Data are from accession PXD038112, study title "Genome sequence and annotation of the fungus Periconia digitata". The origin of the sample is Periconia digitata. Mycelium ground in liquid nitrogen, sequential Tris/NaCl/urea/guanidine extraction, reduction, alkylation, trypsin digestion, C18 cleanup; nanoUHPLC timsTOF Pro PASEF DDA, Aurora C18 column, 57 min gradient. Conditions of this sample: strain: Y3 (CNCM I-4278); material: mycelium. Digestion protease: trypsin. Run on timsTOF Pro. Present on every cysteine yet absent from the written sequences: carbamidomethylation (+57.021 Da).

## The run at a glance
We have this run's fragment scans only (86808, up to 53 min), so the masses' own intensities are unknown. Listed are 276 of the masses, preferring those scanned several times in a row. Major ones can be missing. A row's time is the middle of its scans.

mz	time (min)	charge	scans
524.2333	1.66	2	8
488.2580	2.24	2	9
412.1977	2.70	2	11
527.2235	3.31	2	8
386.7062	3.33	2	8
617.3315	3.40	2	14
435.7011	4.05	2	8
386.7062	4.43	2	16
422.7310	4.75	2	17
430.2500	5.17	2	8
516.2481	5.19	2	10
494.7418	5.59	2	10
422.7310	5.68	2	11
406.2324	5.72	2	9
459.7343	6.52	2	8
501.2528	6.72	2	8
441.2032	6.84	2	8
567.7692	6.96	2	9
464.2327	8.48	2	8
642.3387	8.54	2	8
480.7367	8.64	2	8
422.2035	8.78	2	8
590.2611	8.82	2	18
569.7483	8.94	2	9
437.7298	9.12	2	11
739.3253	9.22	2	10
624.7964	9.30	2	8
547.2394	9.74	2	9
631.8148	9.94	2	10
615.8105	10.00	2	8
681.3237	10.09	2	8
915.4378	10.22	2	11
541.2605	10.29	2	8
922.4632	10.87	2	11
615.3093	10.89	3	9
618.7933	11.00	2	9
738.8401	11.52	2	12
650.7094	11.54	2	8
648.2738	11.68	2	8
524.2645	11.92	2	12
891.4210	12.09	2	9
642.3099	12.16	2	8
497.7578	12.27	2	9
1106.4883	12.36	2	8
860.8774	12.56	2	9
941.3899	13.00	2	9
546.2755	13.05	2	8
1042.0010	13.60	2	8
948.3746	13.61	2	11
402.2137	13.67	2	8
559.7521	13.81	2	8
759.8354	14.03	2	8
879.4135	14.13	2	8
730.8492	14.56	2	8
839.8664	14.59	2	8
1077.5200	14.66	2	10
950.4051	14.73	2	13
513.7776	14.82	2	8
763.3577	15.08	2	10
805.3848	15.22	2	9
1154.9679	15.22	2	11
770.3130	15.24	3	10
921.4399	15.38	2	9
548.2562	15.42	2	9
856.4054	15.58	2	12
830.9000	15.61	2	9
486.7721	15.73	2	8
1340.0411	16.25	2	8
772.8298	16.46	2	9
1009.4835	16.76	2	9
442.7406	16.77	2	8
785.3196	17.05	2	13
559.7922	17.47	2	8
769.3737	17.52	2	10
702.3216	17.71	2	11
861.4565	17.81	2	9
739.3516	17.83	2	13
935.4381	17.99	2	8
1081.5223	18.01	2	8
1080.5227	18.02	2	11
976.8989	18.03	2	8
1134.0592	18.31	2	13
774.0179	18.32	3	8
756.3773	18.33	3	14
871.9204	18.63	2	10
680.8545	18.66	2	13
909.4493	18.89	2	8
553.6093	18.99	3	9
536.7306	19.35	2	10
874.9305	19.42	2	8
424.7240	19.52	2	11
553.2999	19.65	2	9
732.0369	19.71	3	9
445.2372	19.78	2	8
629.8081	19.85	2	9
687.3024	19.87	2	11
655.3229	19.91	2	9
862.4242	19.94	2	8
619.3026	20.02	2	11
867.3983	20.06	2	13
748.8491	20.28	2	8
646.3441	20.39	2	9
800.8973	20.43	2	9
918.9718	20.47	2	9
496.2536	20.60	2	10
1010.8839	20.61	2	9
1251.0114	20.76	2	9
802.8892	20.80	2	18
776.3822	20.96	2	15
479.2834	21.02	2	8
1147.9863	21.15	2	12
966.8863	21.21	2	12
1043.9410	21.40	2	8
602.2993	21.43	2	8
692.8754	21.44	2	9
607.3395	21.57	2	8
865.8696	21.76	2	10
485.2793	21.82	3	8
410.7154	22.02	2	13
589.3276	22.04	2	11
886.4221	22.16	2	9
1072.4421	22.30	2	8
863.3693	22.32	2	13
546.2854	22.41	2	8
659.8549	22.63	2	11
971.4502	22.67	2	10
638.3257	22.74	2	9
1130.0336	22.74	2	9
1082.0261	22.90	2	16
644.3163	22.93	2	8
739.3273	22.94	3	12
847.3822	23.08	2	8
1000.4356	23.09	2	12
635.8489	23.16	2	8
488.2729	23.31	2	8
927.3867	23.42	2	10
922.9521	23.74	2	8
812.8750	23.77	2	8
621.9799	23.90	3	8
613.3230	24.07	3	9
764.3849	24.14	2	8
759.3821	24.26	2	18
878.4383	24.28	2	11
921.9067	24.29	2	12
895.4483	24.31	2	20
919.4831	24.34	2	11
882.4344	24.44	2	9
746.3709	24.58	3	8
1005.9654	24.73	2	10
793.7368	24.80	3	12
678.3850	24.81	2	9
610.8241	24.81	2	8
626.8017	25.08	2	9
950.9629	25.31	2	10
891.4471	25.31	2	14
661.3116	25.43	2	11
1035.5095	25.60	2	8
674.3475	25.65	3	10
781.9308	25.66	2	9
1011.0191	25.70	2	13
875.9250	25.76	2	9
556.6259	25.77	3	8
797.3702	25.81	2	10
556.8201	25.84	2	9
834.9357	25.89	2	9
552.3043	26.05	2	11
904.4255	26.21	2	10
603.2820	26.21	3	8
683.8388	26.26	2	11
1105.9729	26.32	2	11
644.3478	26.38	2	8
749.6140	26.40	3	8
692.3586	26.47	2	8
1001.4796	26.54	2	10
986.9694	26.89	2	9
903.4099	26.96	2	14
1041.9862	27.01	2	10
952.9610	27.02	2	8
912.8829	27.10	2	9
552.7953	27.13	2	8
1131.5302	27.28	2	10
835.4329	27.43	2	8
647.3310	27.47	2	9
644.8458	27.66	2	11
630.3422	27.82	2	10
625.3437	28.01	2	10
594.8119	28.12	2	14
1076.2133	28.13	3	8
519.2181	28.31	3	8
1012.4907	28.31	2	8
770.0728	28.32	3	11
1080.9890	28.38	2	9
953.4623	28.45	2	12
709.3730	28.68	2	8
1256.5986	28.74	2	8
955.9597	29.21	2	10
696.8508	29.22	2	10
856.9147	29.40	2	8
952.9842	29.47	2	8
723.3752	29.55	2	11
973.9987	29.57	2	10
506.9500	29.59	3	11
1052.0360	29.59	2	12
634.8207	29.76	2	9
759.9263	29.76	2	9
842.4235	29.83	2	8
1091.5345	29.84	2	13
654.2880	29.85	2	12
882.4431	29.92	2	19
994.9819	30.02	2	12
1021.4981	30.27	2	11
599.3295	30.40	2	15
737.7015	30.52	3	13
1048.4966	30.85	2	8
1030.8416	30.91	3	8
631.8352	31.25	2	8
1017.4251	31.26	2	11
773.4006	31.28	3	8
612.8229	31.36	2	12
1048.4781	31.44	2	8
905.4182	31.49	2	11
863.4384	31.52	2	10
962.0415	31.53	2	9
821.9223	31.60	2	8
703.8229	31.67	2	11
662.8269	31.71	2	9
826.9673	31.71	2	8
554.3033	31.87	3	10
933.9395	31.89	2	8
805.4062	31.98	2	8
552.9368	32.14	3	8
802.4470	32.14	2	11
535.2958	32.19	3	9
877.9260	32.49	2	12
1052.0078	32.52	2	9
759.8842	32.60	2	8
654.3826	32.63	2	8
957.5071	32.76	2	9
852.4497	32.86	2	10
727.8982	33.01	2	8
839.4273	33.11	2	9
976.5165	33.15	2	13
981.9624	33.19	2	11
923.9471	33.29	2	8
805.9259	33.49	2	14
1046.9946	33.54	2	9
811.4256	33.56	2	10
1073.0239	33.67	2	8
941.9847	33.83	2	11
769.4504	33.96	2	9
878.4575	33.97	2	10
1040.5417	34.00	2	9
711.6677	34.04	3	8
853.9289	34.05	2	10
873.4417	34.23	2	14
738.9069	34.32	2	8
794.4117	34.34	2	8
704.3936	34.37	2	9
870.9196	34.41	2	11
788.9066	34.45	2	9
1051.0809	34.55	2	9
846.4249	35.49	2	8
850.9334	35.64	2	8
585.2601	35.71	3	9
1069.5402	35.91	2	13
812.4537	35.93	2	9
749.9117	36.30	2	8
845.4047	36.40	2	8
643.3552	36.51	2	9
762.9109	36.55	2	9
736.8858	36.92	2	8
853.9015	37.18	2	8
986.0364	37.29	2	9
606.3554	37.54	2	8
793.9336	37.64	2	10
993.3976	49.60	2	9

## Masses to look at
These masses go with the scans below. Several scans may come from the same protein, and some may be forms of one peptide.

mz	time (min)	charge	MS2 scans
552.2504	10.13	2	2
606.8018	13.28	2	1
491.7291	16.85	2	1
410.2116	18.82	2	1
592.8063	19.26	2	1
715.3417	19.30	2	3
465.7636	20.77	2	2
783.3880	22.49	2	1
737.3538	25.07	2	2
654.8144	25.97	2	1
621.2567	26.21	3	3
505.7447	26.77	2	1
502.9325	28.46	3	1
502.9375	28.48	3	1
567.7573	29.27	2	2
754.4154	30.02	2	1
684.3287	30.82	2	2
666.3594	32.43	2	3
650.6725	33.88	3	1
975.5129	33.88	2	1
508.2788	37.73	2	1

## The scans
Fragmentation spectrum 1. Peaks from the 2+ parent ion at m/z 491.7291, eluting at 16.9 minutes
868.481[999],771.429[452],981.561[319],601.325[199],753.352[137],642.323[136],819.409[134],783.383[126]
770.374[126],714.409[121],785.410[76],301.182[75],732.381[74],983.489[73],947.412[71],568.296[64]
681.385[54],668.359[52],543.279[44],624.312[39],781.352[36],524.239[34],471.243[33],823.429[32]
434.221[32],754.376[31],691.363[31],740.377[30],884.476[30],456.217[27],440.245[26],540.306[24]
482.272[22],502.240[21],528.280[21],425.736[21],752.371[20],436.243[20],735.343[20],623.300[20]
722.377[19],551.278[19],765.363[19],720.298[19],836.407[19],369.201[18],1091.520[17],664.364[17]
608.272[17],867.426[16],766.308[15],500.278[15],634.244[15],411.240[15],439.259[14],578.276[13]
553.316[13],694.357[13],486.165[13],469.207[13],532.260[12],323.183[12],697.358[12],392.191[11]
Peak labels: {"y(4)": 528.28, "y(5)": 642.32, "y(6)": 770.37, "y(7)": 867.43, "y(7)²⁺": 434.22, "y(6)-NH3": 753.35}
Candidate: DPQNYFAK
Match confidence: 0.85

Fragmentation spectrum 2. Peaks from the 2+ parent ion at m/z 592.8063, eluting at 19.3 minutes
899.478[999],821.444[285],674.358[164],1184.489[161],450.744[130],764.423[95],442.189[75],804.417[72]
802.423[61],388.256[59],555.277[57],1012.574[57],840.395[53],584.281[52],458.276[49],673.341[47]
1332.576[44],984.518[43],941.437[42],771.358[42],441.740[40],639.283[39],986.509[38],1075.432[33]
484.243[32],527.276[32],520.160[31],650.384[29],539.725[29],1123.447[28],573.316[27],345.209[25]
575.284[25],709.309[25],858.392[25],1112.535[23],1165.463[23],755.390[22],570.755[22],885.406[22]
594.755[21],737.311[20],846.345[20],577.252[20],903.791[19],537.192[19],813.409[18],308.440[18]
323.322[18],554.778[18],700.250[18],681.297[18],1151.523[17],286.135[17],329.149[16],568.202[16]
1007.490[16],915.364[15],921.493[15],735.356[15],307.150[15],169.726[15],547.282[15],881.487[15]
Peak labels: {"y(3)": 345.21, "y(5)": 573.32, "y(6)": 674.36, "y(7)": 802.42, "y(8)": 899.48, "y(9)": 1012.57, "b(3)": 286.14, "b(8)": 840.40, "b(7)-H2O": 709.31, "precursor-NH3²⁺": 584.28, "int(PQTD)": 442.19}
Candidate: GDLPQTDIPTK
Match confidence: 0.99

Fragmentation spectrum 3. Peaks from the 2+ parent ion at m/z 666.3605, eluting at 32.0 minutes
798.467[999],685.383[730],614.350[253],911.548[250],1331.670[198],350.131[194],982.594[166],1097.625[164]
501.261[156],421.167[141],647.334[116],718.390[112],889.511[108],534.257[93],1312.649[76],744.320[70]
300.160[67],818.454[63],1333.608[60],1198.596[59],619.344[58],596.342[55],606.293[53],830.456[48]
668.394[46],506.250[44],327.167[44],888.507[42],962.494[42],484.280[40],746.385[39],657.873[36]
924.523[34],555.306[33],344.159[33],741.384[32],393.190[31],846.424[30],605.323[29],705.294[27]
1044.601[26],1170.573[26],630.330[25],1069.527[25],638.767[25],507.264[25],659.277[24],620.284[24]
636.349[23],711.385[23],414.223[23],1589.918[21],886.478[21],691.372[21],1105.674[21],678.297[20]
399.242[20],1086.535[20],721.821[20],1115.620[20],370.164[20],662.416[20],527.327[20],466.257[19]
Peak labels: {"y(5)": 501.26, "y(6)": 614.35, "y(7)": 685.38, "y(8)": 798.47, "y(9)": 911.55, "y(10)": 982.59, "y(11)": 1097.63, "b(3)": 350.13, "b(4)": 421.17, "b(5)": 534.26, "b(6)": 647.33, "b(7)": 718.39, "y(6)-H2O": 596.34, "a(6)": 619.34}
Candidate: AYDALLALPAGEK
Match confidence: 0.99

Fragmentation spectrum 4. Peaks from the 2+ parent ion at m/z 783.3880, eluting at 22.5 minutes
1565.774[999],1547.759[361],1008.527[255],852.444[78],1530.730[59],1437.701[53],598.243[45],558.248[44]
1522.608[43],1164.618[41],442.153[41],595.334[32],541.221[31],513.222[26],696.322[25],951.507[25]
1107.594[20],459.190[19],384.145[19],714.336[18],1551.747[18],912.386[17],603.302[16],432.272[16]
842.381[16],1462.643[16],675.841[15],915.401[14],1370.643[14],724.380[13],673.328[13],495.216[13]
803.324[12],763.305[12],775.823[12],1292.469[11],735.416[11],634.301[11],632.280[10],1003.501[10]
Peak labels: {"y(4)": 432.27, "y(5)": 595.33, "y(6)": 724.38, "y(7)": 852.44, "y(8)": 951.51, "y(9)": 1008.53, "y(10)": 1107.59, "y(11)": 1164.62, "y(13)²⁺": 675.84, "y(14)": 1437.70, "b(6)": 558.25, "b(8)": 714.34, "b(4)-H2O": 384.15, "b(5)-NH3": 442.15, "b(6)-NH3": 541.22, "b(7)-NH3": 598.24, "b(8)-H2O": 696.32, "precursor": 1565.77}
Candidate: QSGEGVGVQEYTALK
Match confidence: 0.99

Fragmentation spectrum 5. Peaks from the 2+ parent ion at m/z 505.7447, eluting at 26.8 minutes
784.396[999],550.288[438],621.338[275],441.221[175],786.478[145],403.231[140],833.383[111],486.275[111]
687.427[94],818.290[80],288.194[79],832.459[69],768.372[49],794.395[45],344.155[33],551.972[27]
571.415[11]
Peak labels: {"y(3)": 403.23, "y(4)": 550.29, "y(5)": 621.34, "y(6)": 784.40, "y(7)²⁺": 441.22}
Candidate: EPYAFDIR
Match confidence: 0.99

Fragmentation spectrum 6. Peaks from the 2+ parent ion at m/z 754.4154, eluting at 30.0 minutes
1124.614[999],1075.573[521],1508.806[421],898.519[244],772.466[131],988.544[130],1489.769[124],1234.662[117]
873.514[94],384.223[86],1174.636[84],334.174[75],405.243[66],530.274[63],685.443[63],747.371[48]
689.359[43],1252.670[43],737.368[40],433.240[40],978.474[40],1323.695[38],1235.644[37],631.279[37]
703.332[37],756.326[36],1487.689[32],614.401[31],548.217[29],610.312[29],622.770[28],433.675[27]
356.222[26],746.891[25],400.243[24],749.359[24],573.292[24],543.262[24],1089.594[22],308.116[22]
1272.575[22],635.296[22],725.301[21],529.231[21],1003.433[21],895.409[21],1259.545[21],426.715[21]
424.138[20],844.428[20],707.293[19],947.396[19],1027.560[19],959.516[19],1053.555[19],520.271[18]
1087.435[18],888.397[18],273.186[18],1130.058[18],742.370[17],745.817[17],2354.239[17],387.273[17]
Peak labels: {"y(3)": 387.27, "y(5)": 614.40, "y(6)": 685.44, "y(7)": 772.47, "y(8)": 873.51, "y(9)": 988.54, "y(10)": 1075.57, "y(11)": 1174.64, "b(3)": 334.17, "b(4)": 433.24, "b(5)": 520.27, "b(6)": 635.30, "y(13)-NH3²⁺": 689.36}
Candidate: LGYVSDTSANILVR
Match confidence: 0.90

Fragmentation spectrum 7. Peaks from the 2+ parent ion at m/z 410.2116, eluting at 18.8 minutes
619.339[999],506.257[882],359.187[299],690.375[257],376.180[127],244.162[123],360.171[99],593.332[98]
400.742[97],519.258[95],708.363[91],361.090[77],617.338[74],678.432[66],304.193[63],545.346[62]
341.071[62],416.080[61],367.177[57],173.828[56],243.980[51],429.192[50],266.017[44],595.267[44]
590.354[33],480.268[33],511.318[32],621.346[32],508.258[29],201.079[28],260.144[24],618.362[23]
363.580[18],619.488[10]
Peak labels: {"y(2)": 244.16, "y(3)": 359.19, "y(4)": 506.26, "y(5)": 619.34, "y(6)": 690.38, "int(LFD)": 376.18}
Candidate: EALFDPK
Match confidence: 0.99

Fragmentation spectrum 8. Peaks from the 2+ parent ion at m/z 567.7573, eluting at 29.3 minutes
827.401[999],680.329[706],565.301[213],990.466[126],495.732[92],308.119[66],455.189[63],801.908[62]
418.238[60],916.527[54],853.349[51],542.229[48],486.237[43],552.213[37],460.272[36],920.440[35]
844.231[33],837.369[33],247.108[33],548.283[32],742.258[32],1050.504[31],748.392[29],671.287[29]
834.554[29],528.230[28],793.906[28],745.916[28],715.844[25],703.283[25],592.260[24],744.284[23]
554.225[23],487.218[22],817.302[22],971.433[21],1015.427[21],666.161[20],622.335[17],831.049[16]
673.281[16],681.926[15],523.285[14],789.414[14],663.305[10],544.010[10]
Peak labels: {"y(4)": 418.24, "y(5)": 565.30, "y(6)": 680.33, "y(7)": 827.40, "y(8)": 990.47, "y(8)²⁺": 495.73, "b(3)": 308.12, "b(4)": 455.19, "y(5)-NH3": 548.28, "y(6)-NH3": 663.31, "y(8)-NH3²⁺": 487.22, "b(5)-H2O": 552.21}
Candidate: SGYFDFTAAR
Match confidence: 0.99

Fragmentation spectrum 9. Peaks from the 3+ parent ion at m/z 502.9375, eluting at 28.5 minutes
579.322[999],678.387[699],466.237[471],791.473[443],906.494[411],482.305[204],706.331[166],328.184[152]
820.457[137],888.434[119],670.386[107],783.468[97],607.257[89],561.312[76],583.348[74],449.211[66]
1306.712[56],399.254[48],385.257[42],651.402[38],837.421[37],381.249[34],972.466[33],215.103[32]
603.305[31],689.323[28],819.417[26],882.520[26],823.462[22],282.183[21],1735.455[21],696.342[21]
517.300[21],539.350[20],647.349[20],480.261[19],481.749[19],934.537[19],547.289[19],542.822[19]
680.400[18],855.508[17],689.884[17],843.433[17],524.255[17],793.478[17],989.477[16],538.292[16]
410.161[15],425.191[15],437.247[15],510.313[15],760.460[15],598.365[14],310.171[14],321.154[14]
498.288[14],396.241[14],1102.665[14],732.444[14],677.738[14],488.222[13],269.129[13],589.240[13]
Peak labels: {"y(3)": 385.26, "y(4)": 482.31, "y(5)": 583.35, "y(6)": 670.39, "y(7)": 783.47, "y(8)": 882.52, "y(9)²⁺": 510.31, "y(11)": 1306.71, "b(4)": 488.22, "b(7)": 837.42, "b(5)-H2O": 607.26, "b(6)-H2O": 706.33, "b(7)-H2O": 819.42}
Candidate: EAWTHVISTPPLR
Match confidence: 0.99
Probable second peptide in the scan: VDLVIGAYR (2+), giving b(2) 215.10, b(3) 328.18, y(4) 466.24, y(5) 579.32, y(6) 678.39, y(7) 791.47, y(8) 906.49

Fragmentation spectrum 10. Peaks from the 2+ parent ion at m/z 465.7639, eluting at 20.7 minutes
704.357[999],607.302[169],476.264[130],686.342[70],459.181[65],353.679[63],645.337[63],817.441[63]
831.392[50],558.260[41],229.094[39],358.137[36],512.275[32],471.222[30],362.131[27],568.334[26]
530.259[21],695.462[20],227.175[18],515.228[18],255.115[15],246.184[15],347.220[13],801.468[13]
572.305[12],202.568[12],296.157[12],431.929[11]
Peak labels: {"y(2)": 246.18, "y(3)": 347.22, "y(4)": 476.26, "y(5)": 607.30, "y(6)": 704.36, "y(7)": 817.44, "b(2)": 227.18, "y(6)-H2O": 686.34, "int(PME)": 358.14, "int(LPME)": 471.22}
Candidate: ILPMETVK
Match confidence: 0.99

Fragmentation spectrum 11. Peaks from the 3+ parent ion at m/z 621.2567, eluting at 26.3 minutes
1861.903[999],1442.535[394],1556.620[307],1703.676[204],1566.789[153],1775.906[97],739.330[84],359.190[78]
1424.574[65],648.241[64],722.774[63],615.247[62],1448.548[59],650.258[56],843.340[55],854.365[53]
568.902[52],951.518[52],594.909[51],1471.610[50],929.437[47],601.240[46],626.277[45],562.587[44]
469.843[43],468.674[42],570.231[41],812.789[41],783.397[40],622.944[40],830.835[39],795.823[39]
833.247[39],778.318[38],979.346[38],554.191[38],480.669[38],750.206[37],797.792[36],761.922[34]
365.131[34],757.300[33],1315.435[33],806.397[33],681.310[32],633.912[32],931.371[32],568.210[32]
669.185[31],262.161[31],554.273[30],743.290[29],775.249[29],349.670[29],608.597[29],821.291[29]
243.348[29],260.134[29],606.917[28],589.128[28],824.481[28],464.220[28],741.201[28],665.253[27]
Peak labels: -
Candidate: none found

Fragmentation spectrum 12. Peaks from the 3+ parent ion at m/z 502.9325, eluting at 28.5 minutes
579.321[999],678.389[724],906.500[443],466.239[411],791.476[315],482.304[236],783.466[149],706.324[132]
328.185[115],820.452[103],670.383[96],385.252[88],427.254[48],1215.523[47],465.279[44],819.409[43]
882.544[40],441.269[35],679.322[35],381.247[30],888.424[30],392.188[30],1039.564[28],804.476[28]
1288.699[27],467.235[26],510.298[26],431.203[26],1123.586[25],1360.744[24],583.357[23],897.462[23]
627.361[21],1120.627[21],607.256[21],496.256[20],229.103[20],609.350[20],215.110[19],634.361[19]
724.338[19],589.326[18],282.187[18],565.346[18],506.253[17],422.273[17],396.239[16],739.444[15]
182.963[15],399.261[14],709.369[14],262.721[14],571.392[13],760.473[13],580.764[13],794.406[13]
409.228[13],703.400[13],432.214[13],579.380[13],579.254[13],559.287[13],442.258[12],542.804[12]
The same precursor as scan 9 and at about the same time. Recurring here: scan 9's y(3), y(4), y(5), y(6) and y(7).
Peak labels: {"y(3)": 385.25, "y(4)": 482.30, "y(5)": 583.36, "y(6)": 670.38, "y(7)": 783.47, "y(8)": 882.54, "y(9)²⁺": 510.30, "y(10)": 1120.63, "b(6)": 724.34, "y(4)-NH3": 465.28, "y(5)-H2O": 565.35, "y(11)-H2O": 1288.70, "y(12)-NH3": 1360.74, "b(5)-H2O": 607.26, "b(6)-H2O": 706.32, "b(7)-H2O": 819.41}
Candidate: EAWTHVISTPPLR
Match confidence: 0.99
Probable second peptide in the scan: VDLVIGAYR (2+), giving b(3) 328.19, b(4) 427.25, y(4) 466.24, y(5) 579.32, y(6) 678.39, y(7) 791.48, y(8) 906.50

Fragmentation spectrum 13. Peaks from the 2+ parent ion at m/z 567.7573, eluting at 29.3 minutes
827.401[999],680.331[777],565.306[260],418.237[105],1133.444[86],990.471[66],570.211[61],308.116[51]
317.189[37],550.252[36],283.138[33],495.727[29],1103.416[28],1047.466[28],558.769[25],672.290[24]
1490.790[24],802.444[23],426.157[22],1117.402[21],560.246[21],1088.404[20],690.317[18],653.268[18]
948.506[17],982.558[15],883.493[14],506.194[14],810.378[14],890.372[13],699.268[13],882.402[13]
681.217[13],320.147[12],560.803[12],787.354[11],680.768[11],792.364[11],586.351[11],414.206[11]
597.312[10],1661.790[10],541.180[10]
The same precursor as scan 8 and at about the same time. Recurring here: that scan's b(3), y(4), y(5), y(6), y(7), y(8) and y(8)²⁺.
Peak labels: {"y(3)": 317.19, "y(4)": 418.24, "y(5)": 565.31, "y(6)": 680.33, "y(7)": 827.40, "y(7)²⁺": 414.21, "y(8)": 990.47, "y(8)²⁺": 495.73, "y(9)": 1047.47, "b(3)": 308.12, "b(5)": 570.21, "y(7)-NH3": 810.38, "b(6)-H2O": 699.27, "precursor-H2O²⁺": 558.77}
Candidate: SGYFDFTAAR
Match confidence: 0.99

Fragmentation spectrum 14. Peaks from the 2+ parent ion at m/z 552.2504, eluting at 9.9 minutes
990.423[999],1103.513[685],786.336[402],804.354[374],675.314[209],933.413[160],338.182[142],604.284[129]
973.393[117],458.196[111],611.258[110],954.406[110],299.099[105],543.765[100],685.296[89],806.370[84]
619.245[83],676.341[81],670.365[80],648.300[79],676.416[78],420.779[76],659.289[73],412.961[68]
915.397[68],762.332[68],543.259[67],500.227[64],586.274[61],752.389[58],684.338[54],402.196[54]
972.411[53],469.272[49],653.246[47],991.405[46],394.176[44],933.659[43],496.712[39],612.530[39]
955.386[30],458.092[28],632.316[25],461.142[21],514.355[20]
Peak labels: {"y(2)": 338.18, "y(4)": 604.28, "y(5)": 675.31, "y(6)": 804.35, "y(7)": 933.41, "y(8)": 990.42, "b(5)": 500.23, "y(4)-H2O": 586.27, "y(6)-NH3²⁺": 394.18, "y(7)-H2O": 915.40, "y(7)-H2O²⁺": 458.20, "y(8)-H2O": 972.41, "y(8)-NH3": 973.39, "b(6)-H2O": 611.26, "precursor-H2O²⁺": 543.26, "precursor": 1103.51}
Candidate: LGEEAEHYR
Match confidence: 0.99

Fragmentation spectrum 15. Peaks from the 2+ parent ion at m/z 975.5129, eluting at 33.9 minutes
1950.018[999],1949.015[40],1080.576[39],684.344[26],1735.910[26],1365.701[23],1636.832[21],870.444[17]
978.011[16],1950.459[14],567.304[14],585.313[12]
Peak labels: {"y(6)": 684.34, "y(13)": 1365.70, "y(16)": 1636.83, "y(17)": 1735.91, "b(6)": 585.31, "b(9)": 870.44, "b(11)": 1080.58, "b(6)-H2O": 567.30}
Candidate: DVVGTLVDAPLSVHTDGVR
Match confidence: 0.90

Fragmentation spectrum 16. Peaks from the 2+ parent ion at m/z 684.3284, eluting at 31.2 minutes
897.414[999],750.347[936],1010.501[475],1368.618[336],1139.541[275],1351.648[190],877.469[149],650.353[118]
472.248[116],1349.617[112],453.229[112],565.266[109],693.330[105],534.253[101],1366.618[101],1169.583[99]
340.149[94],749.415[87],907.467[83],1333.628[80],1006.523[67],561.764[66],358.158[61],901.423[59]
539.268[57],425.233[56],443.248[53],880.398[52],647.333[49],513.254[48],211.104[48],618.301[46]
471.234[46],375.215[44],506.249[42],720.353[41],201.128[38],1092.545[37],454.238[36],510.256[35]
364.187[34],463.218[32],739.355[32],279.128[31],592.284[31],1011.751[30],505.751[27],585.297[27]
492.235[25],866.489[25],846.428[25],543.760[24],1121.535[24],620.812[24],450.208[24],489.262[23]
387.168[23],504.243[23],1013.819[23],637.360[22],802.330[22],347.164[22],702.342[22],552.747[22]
Peak labels: {"y(4)": 565.27, "y(5)": 693.33, "y(5)²⁺": 347.16, "y(6)": 750.35, "y(7)": 897.41, "y(8)": 1010.50, "y(8)²⁺": 505.75, "y(9)": 1139.54, "b(3)": 358.16, "b(4)": 471.23, "b(5)": 618.30, "y(7)-NH3": 880.40, "y(9)-H2O": 1121.54, "y(9)-NH3²⁺": 561.76, "b(2)-H2O": 211.10, "b(3)-H2O": 340.15, "b(4)-H2O": 453.23, "a(4)": 443.25}
Candidate: EVELFGQNFER
Match confidence: 0.99

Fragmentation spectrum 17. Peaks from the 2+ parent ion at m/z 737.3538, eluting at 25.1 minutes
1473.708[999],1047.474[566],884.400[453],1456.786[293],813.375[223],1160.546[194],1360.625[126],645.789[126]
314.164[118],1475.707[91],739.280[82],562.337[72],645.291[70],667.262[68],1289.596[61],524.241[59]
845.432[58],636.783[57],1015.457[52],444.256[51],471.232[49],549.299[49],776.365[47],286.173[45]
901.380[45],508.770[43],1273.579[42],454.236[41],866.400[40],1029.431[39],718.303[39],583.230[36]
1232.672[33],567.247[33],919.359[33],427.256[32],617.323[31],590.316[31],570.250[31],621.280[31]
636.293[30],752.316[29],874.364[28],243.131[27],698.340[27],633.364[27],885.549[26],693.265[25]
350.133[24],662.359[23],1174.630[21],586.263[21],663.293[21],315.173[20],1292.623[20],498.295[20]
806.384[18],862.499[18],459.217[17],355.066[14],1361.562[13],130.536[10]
Peak labels: {"y(6)": 698.34, "y(7)": 813.38, "y(8)": 884.40, "y(9)": 1047.47, "y(9)²⁺": 524.24, "y(10)": 1160.55, "y(11)": 1289.60, "y(12)": 1360.63, "b(4)": 427.26, "b(5)": 590.32, "y(5)-H2O": 567.25, "y(8)-H2O": 866.40, "y(11)-H2O²⁺": 636.29, "y(11)-NH3²⁺": 636.78, "a(3)": 286.17, "precursor": 1473.71, "int(YAD)": 350.13}
Candidate: LAELYADLDDAHK
Match confidence: 0.99

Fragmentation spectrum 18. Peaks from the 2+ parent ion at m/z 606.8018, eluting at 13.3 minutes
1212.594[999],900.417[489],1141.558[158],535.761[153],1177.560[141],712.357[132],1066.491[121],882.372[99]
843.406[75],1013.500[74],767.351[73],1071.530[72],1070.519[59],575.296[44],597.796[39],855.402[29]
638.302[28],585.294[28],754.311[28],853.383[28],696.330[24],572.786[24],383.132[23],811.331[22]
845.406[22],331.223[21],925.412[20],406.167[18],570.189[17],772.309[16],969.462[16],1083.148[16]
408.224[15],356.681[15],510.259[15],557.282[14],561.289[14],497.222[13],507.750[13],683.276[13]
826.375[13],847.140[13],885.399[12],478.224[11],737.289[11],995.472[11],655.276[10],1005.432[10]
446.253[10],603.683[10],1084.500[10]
Peak labels: {"y(4)": 446.25, "y(5)": 575.30, "y(6)": 712.36, "y(6)²⁺": 356.68, "y(7)": 843.41, "y(8)": 900.42, "y(9)": 1013.50, "y(10)": 1070.52, "y(10)²⁺": 535.76, "y(11)": 1141.56, "b(7)": 638.30, "b(8)": 767.35, "b(9)": 882.37, "b(11)": 1066.49, "y(5)-H2O": 557.28, "y(7)-NH3": 826.38, "precursor-H2O²⁺": 597.80, "precursor": 1212.59, "y(10) isotope": 1071.53}
Candidate: AAGIGMHEDLAK
Match confidence: 0.99

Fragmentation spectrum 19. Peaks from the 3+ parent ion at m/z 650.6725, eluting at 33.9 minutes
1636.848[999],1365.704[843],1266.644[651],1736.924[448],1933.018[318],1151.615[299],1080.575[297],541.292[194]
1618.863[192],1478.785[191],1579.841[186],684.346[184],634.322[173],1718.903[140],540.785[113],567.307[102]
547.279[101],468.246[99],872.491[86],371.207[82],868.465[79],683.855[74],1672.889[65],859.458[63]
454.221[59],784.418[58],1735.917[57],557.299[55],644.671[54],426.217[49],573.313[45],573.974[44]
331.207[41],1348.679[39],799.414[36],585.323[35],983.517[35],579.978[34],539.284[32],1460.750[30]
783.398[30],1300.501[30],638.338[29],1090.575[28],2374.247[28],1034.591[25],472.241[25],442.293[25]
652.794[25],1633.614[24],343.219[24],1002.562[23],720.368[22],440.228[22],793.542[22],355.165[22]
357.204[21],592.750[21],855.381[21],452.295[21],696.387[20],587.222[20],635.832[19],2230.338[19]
The same neutral mass as scan 15, at another charge and at about the same time. Recurring here: that scan's b(6), b(11), y(6), y(13), y(16) and y(17).
Peak labels: {"y(3)": 331.21, "y(5)": 547.28, "y(6)": 684.35, "y(7)": 783.40, "y(9)": 983.52, "y(10)²⁺": 540.79, "y(11)": 1151.62, "y(12)": 1266.64, "y(13)": 1365.70, "y(14)": 1478.79, "y(15)": 1579.84, "y(16)": 1636.85, "y(17)": 1735.92, "y(17)²⁺": 868.47, "b(5)": 472.24, "b(6)": 585.32, "b(8)": 799.41, "b(11)": 1080.58, "y(13)-NH3": 1348.68, "y(14)-H2O": 1460.75, "y(16)-H2O": 1618.86, "y(17)-NH3": 1718.90, "y(17)-H2O²⁺": 859.46, "b(5)-H2O": 454.22, "b(6)-H2O": 567.31, "precursor-H2O³⁺": 644.67}
Candidate: DVVGTLVDAPLSVHTDGVR
Match confidence: 0.99

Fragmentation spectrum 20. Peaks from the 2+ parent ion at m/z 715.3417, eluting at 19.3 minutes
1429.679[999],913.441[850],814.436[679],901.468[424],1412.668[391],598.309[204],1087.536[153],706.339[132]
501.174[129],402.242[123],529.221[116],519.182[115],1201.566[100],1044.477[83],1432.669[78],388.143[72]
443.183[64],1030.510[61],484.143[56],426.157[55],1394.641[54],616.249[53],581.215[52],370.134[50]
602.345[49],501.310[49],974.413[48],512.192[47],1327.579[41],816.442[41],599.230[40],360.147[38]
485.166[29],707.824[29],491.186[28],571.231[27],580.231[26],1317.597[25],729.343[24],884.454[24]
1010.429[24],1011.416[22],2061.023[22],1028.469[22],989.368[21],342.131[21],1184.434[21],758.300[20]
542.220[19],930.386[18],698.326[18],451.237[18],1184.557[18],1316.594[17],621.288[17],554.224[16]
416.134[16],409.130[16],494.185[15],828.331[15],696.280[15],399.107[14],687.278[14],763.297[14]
Peak labels: {"y(3)": 402.24, "y(4)": 501.31, "y(7)": 814.44, "y(8)": 901.47, "y(8)²⁺": 451.24, "y(9)": 1030.51, "y(10)": 1087.54, "y(11)": 1201.57, "y(12)": 1316.59, "b(5)": 529.22, "b(6)": 616.25, "b(8)": 828.33, "y(11)-NH3": 1184.56, "b(5)-NH3": 512.19, "b(6)-NH3": 599.23, "b(7)-NH3": 696.28, "b(10)-H2O": 1010.43, "b(10)-NH3": 1011.42, "precursor-H2O²⁺": 706.34, "precursor": 1429.68, "int(NGES)": 388.14, "y(12) isotope": 1317.60}
Candidate: LDNGESPDTVLNR
Match confidence: 0.99

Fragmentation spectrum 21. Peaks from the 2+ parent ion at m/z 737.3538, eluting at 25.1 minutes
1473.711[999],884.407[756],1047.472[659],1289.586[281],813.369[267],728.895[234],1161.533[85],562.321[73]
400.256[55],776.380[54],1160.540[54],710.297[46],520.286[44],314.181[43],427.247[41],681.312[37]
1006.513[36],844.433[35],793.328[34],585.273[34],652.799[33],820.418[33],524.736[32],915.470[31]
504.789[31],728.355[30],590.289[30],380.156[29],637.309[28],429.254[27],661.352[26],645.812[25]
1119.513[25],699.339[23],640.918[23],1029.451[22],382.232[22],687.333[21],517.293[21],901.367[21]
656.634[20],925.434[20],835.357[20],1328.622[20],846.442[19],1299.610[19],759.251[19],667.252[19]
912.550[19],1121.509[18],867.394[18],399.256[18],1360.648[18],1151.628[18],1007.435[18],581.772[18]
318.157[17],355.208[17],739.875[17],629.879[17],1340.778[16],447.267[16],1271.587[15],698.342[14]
Same precursor as scan 17 and at about the same time. Shared peaks include scan 17's b(4), y(6), y(7), y(8), y(9), y(10), y(11) and y(12).
Peak labels: {"y(3)": 355.21, "y(6)": 698.34, "y(7)": 813.37, "y(8)": 884.41, "y(9)": 1047.47, "y(10)": 1160.54, "y(11)": 1289.59, "y(12)": 1360.65, "b(4)": 427.25, "b(6)": 661.35, "b(7)": 776.38, "b(10)": 1119.51, "y(6)-NH3": 681.31, "y(8)-NH3": 867.39, "y(9)-H2O": 1029.45, "y(11)-H2O": 1271.59, "a(4)": 399.26, "precursor-H2O²⁺": 728.36, "precursor": 1473.71}
Candidate: LAELYADLDDAHK
Match confidence: 0.99

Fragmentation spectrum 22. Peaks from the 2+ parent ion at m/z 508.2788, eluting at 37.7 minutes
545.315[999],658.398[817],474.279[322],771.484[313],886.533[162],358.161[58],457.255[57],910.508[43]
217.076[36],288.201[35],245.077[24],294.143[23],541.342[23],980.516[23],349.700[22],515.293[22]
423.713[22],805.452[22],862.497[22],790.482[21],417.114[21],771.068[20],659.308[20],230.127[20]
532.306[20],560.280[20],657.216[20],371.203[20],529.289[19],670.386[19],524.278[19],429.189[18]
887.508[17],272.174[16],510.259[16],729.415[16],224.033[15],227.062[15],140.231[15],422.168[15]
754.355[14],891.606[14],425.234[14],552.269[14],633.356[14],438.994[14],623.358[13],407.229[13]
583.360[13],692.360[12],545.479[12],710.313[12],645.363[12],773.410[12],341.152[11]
Peak labels: {"y(2)": 288.20, "y(3)": 474.28, "y(4)": 545.32, "y(5)": 658.40, "y(6)": 771.48, "b(2)": 245.08, "b(3)": 358.16, "y(3)-NH3": 457.26, "b(2)-H2O": 227.06, "int(LAW)": 371.20}
Candidate: EDLLAWIR
Match confidence: 0.99

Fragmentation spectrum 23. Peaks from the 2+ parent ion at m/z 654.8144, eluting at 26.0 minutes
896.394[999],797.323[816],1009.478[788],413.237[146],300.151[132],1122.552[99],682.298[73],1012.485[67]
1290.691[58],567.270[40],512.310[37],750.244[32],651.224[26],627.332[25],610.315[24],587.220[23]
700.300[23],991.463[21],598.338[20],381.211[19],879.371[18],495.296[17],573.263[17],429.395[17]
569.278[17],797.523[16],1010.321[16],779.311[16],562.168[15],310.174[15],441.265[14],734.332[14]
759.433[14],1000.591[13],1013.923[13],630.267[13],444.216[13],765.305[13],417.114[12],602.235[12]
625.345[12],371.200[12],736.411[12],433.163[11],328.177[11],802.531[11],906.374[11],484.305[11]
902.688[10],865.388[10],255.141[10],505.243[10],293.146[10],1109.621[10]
Peak labels: {"y(2)": 310.17, "y(3)": 381.21, "y(5)": 567.27, "y(6)": 682.30, "y(7)": 797.32, "y(8)": 896.39, "y(9)": 1009.48, "y(9)²⁺": 505.24, "y(10)": 1122.55, "b(3)": 300.15, "b(4)": 413.24, "b(5)": 512.31, "b(6)": 627.33, "y(2)-NH3": 293.15, "y(7)-H2O": 779.31, "y(8)-NH3": 879.37, "y(9)-H2O": 991.46, "int(ILVD)": 441.27}
Candidate: DAILVDDGEAYK
Match confidence: 0.99

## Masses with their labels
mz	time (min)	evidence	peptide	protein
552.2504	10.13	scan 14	LGEEAEHYR	PhoD-like phosphatase metallophosphatase domain-containing protein (A0A9W4U6P3)
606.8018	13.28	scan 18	AAGIGMHEDLAK	leucine--tRNA ligase (A0A9W4U507)
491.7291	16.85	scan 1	DPQNYFAK	Uncharacterized protein (A0A9W4UQ99)
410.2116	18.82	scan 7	EALFDPK	leucine--tRNA ligase (A0A9W4U507)
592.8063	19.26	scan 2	GDLPQTDIPTK	leucine--tRNA ligase (A0A9W4U507)
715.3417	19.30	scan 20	LDNGESPDTVLNR	leucine--tRNA ligase (A0A9W4U507)
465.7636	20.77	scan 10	ILPMETVK	leucine--tRNA ligase (A0A9W4U507)
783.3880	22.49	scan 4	QSGEGVGVQEYTALK	leucine--tRNA ligase (A0A9W4U507)
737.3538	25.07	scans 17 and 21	LAELYADLDDAHK	Uncharacterized protein (A0A9W4UQ99)
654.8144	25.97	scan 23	DAILVDDGEAYK	leucine--tRNA ligase (A0A9W4U507)
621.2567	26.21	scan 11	unassigned	-
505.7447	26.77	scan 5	EPYAFDIR	PhoD-like phosphatase metallophosphatase domain-containing protein (A0A9W4U6P3)
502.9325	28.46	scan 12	EAWTHVISTPPLR	PhoD-like phosphatase metallophosphatase domain-containing protein (A0A9W4U6P3)
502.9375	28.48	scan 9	EAWTHVISTPPLR	PhoD-like phosphatase metallophosphatase domain-containing protein (A0A9W4U6P3)
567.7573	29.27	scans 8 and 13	SGYFDFTAAR	leucine--tRNA ligase (A0A9W4U507)
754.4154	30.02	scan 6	LGYVSDTSANILVR	PhoD-like phosphatase metallophosphatase domain-containing protein (A0A9W4U6P3)
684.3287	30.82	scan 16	EVELFGQNFER	leucine--tRNA ligase (A0A9W4U507)
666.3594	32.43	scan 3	AYDALLALPAGEK	Uncharacterized protein (A0A9W4UQ99)
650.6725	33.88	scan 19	DVVGTLVDAPLSVHTDGVR	leucine--tRNA ligase (A0A9W4U507)
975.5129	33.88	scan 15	DVVGTLVDAPLSVHTDGVR	leucine--tRNA ligase (A0A9W4U507)
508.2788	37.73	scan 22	EDLLAWIR	PhoD-like phosphatase metallophosphatase domain-containing protein (A0A9W4U6P3)

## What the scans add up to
- Scans 1, 3, 17 and 21: 3 peptides of Uncharacterized protein (PDIGIT_LOCUS12165, A0A9W4UQ99). These scans cover residues 33-40, 99-111 and 235-247 of its 287 residues.
- Scans 2, 4, 7, 8, 10, 13, 15, 16, 18, 19, 20 and 23: 10 peptides of leucine--tRNA ligase (PDIGIT_LOCUS1288, A0A9W4U507). These scans cover residues 147-157, 303-317, 410-436, 702-712, 837-848, 903-912, 921-932, 1009-1015 and 1074-1086 of its 1166 residues.
- Scans 5, 6, 9, 12, 14 and 22: 5 peptides of PhoD-like phosphatase metallophosphatase domain-containing protein (PDIGIT_LOCUS3056, A0A9W4U6P3). These scans cover residues 162-183, 319-327, 434-441 and 589-601 of its 613 residues.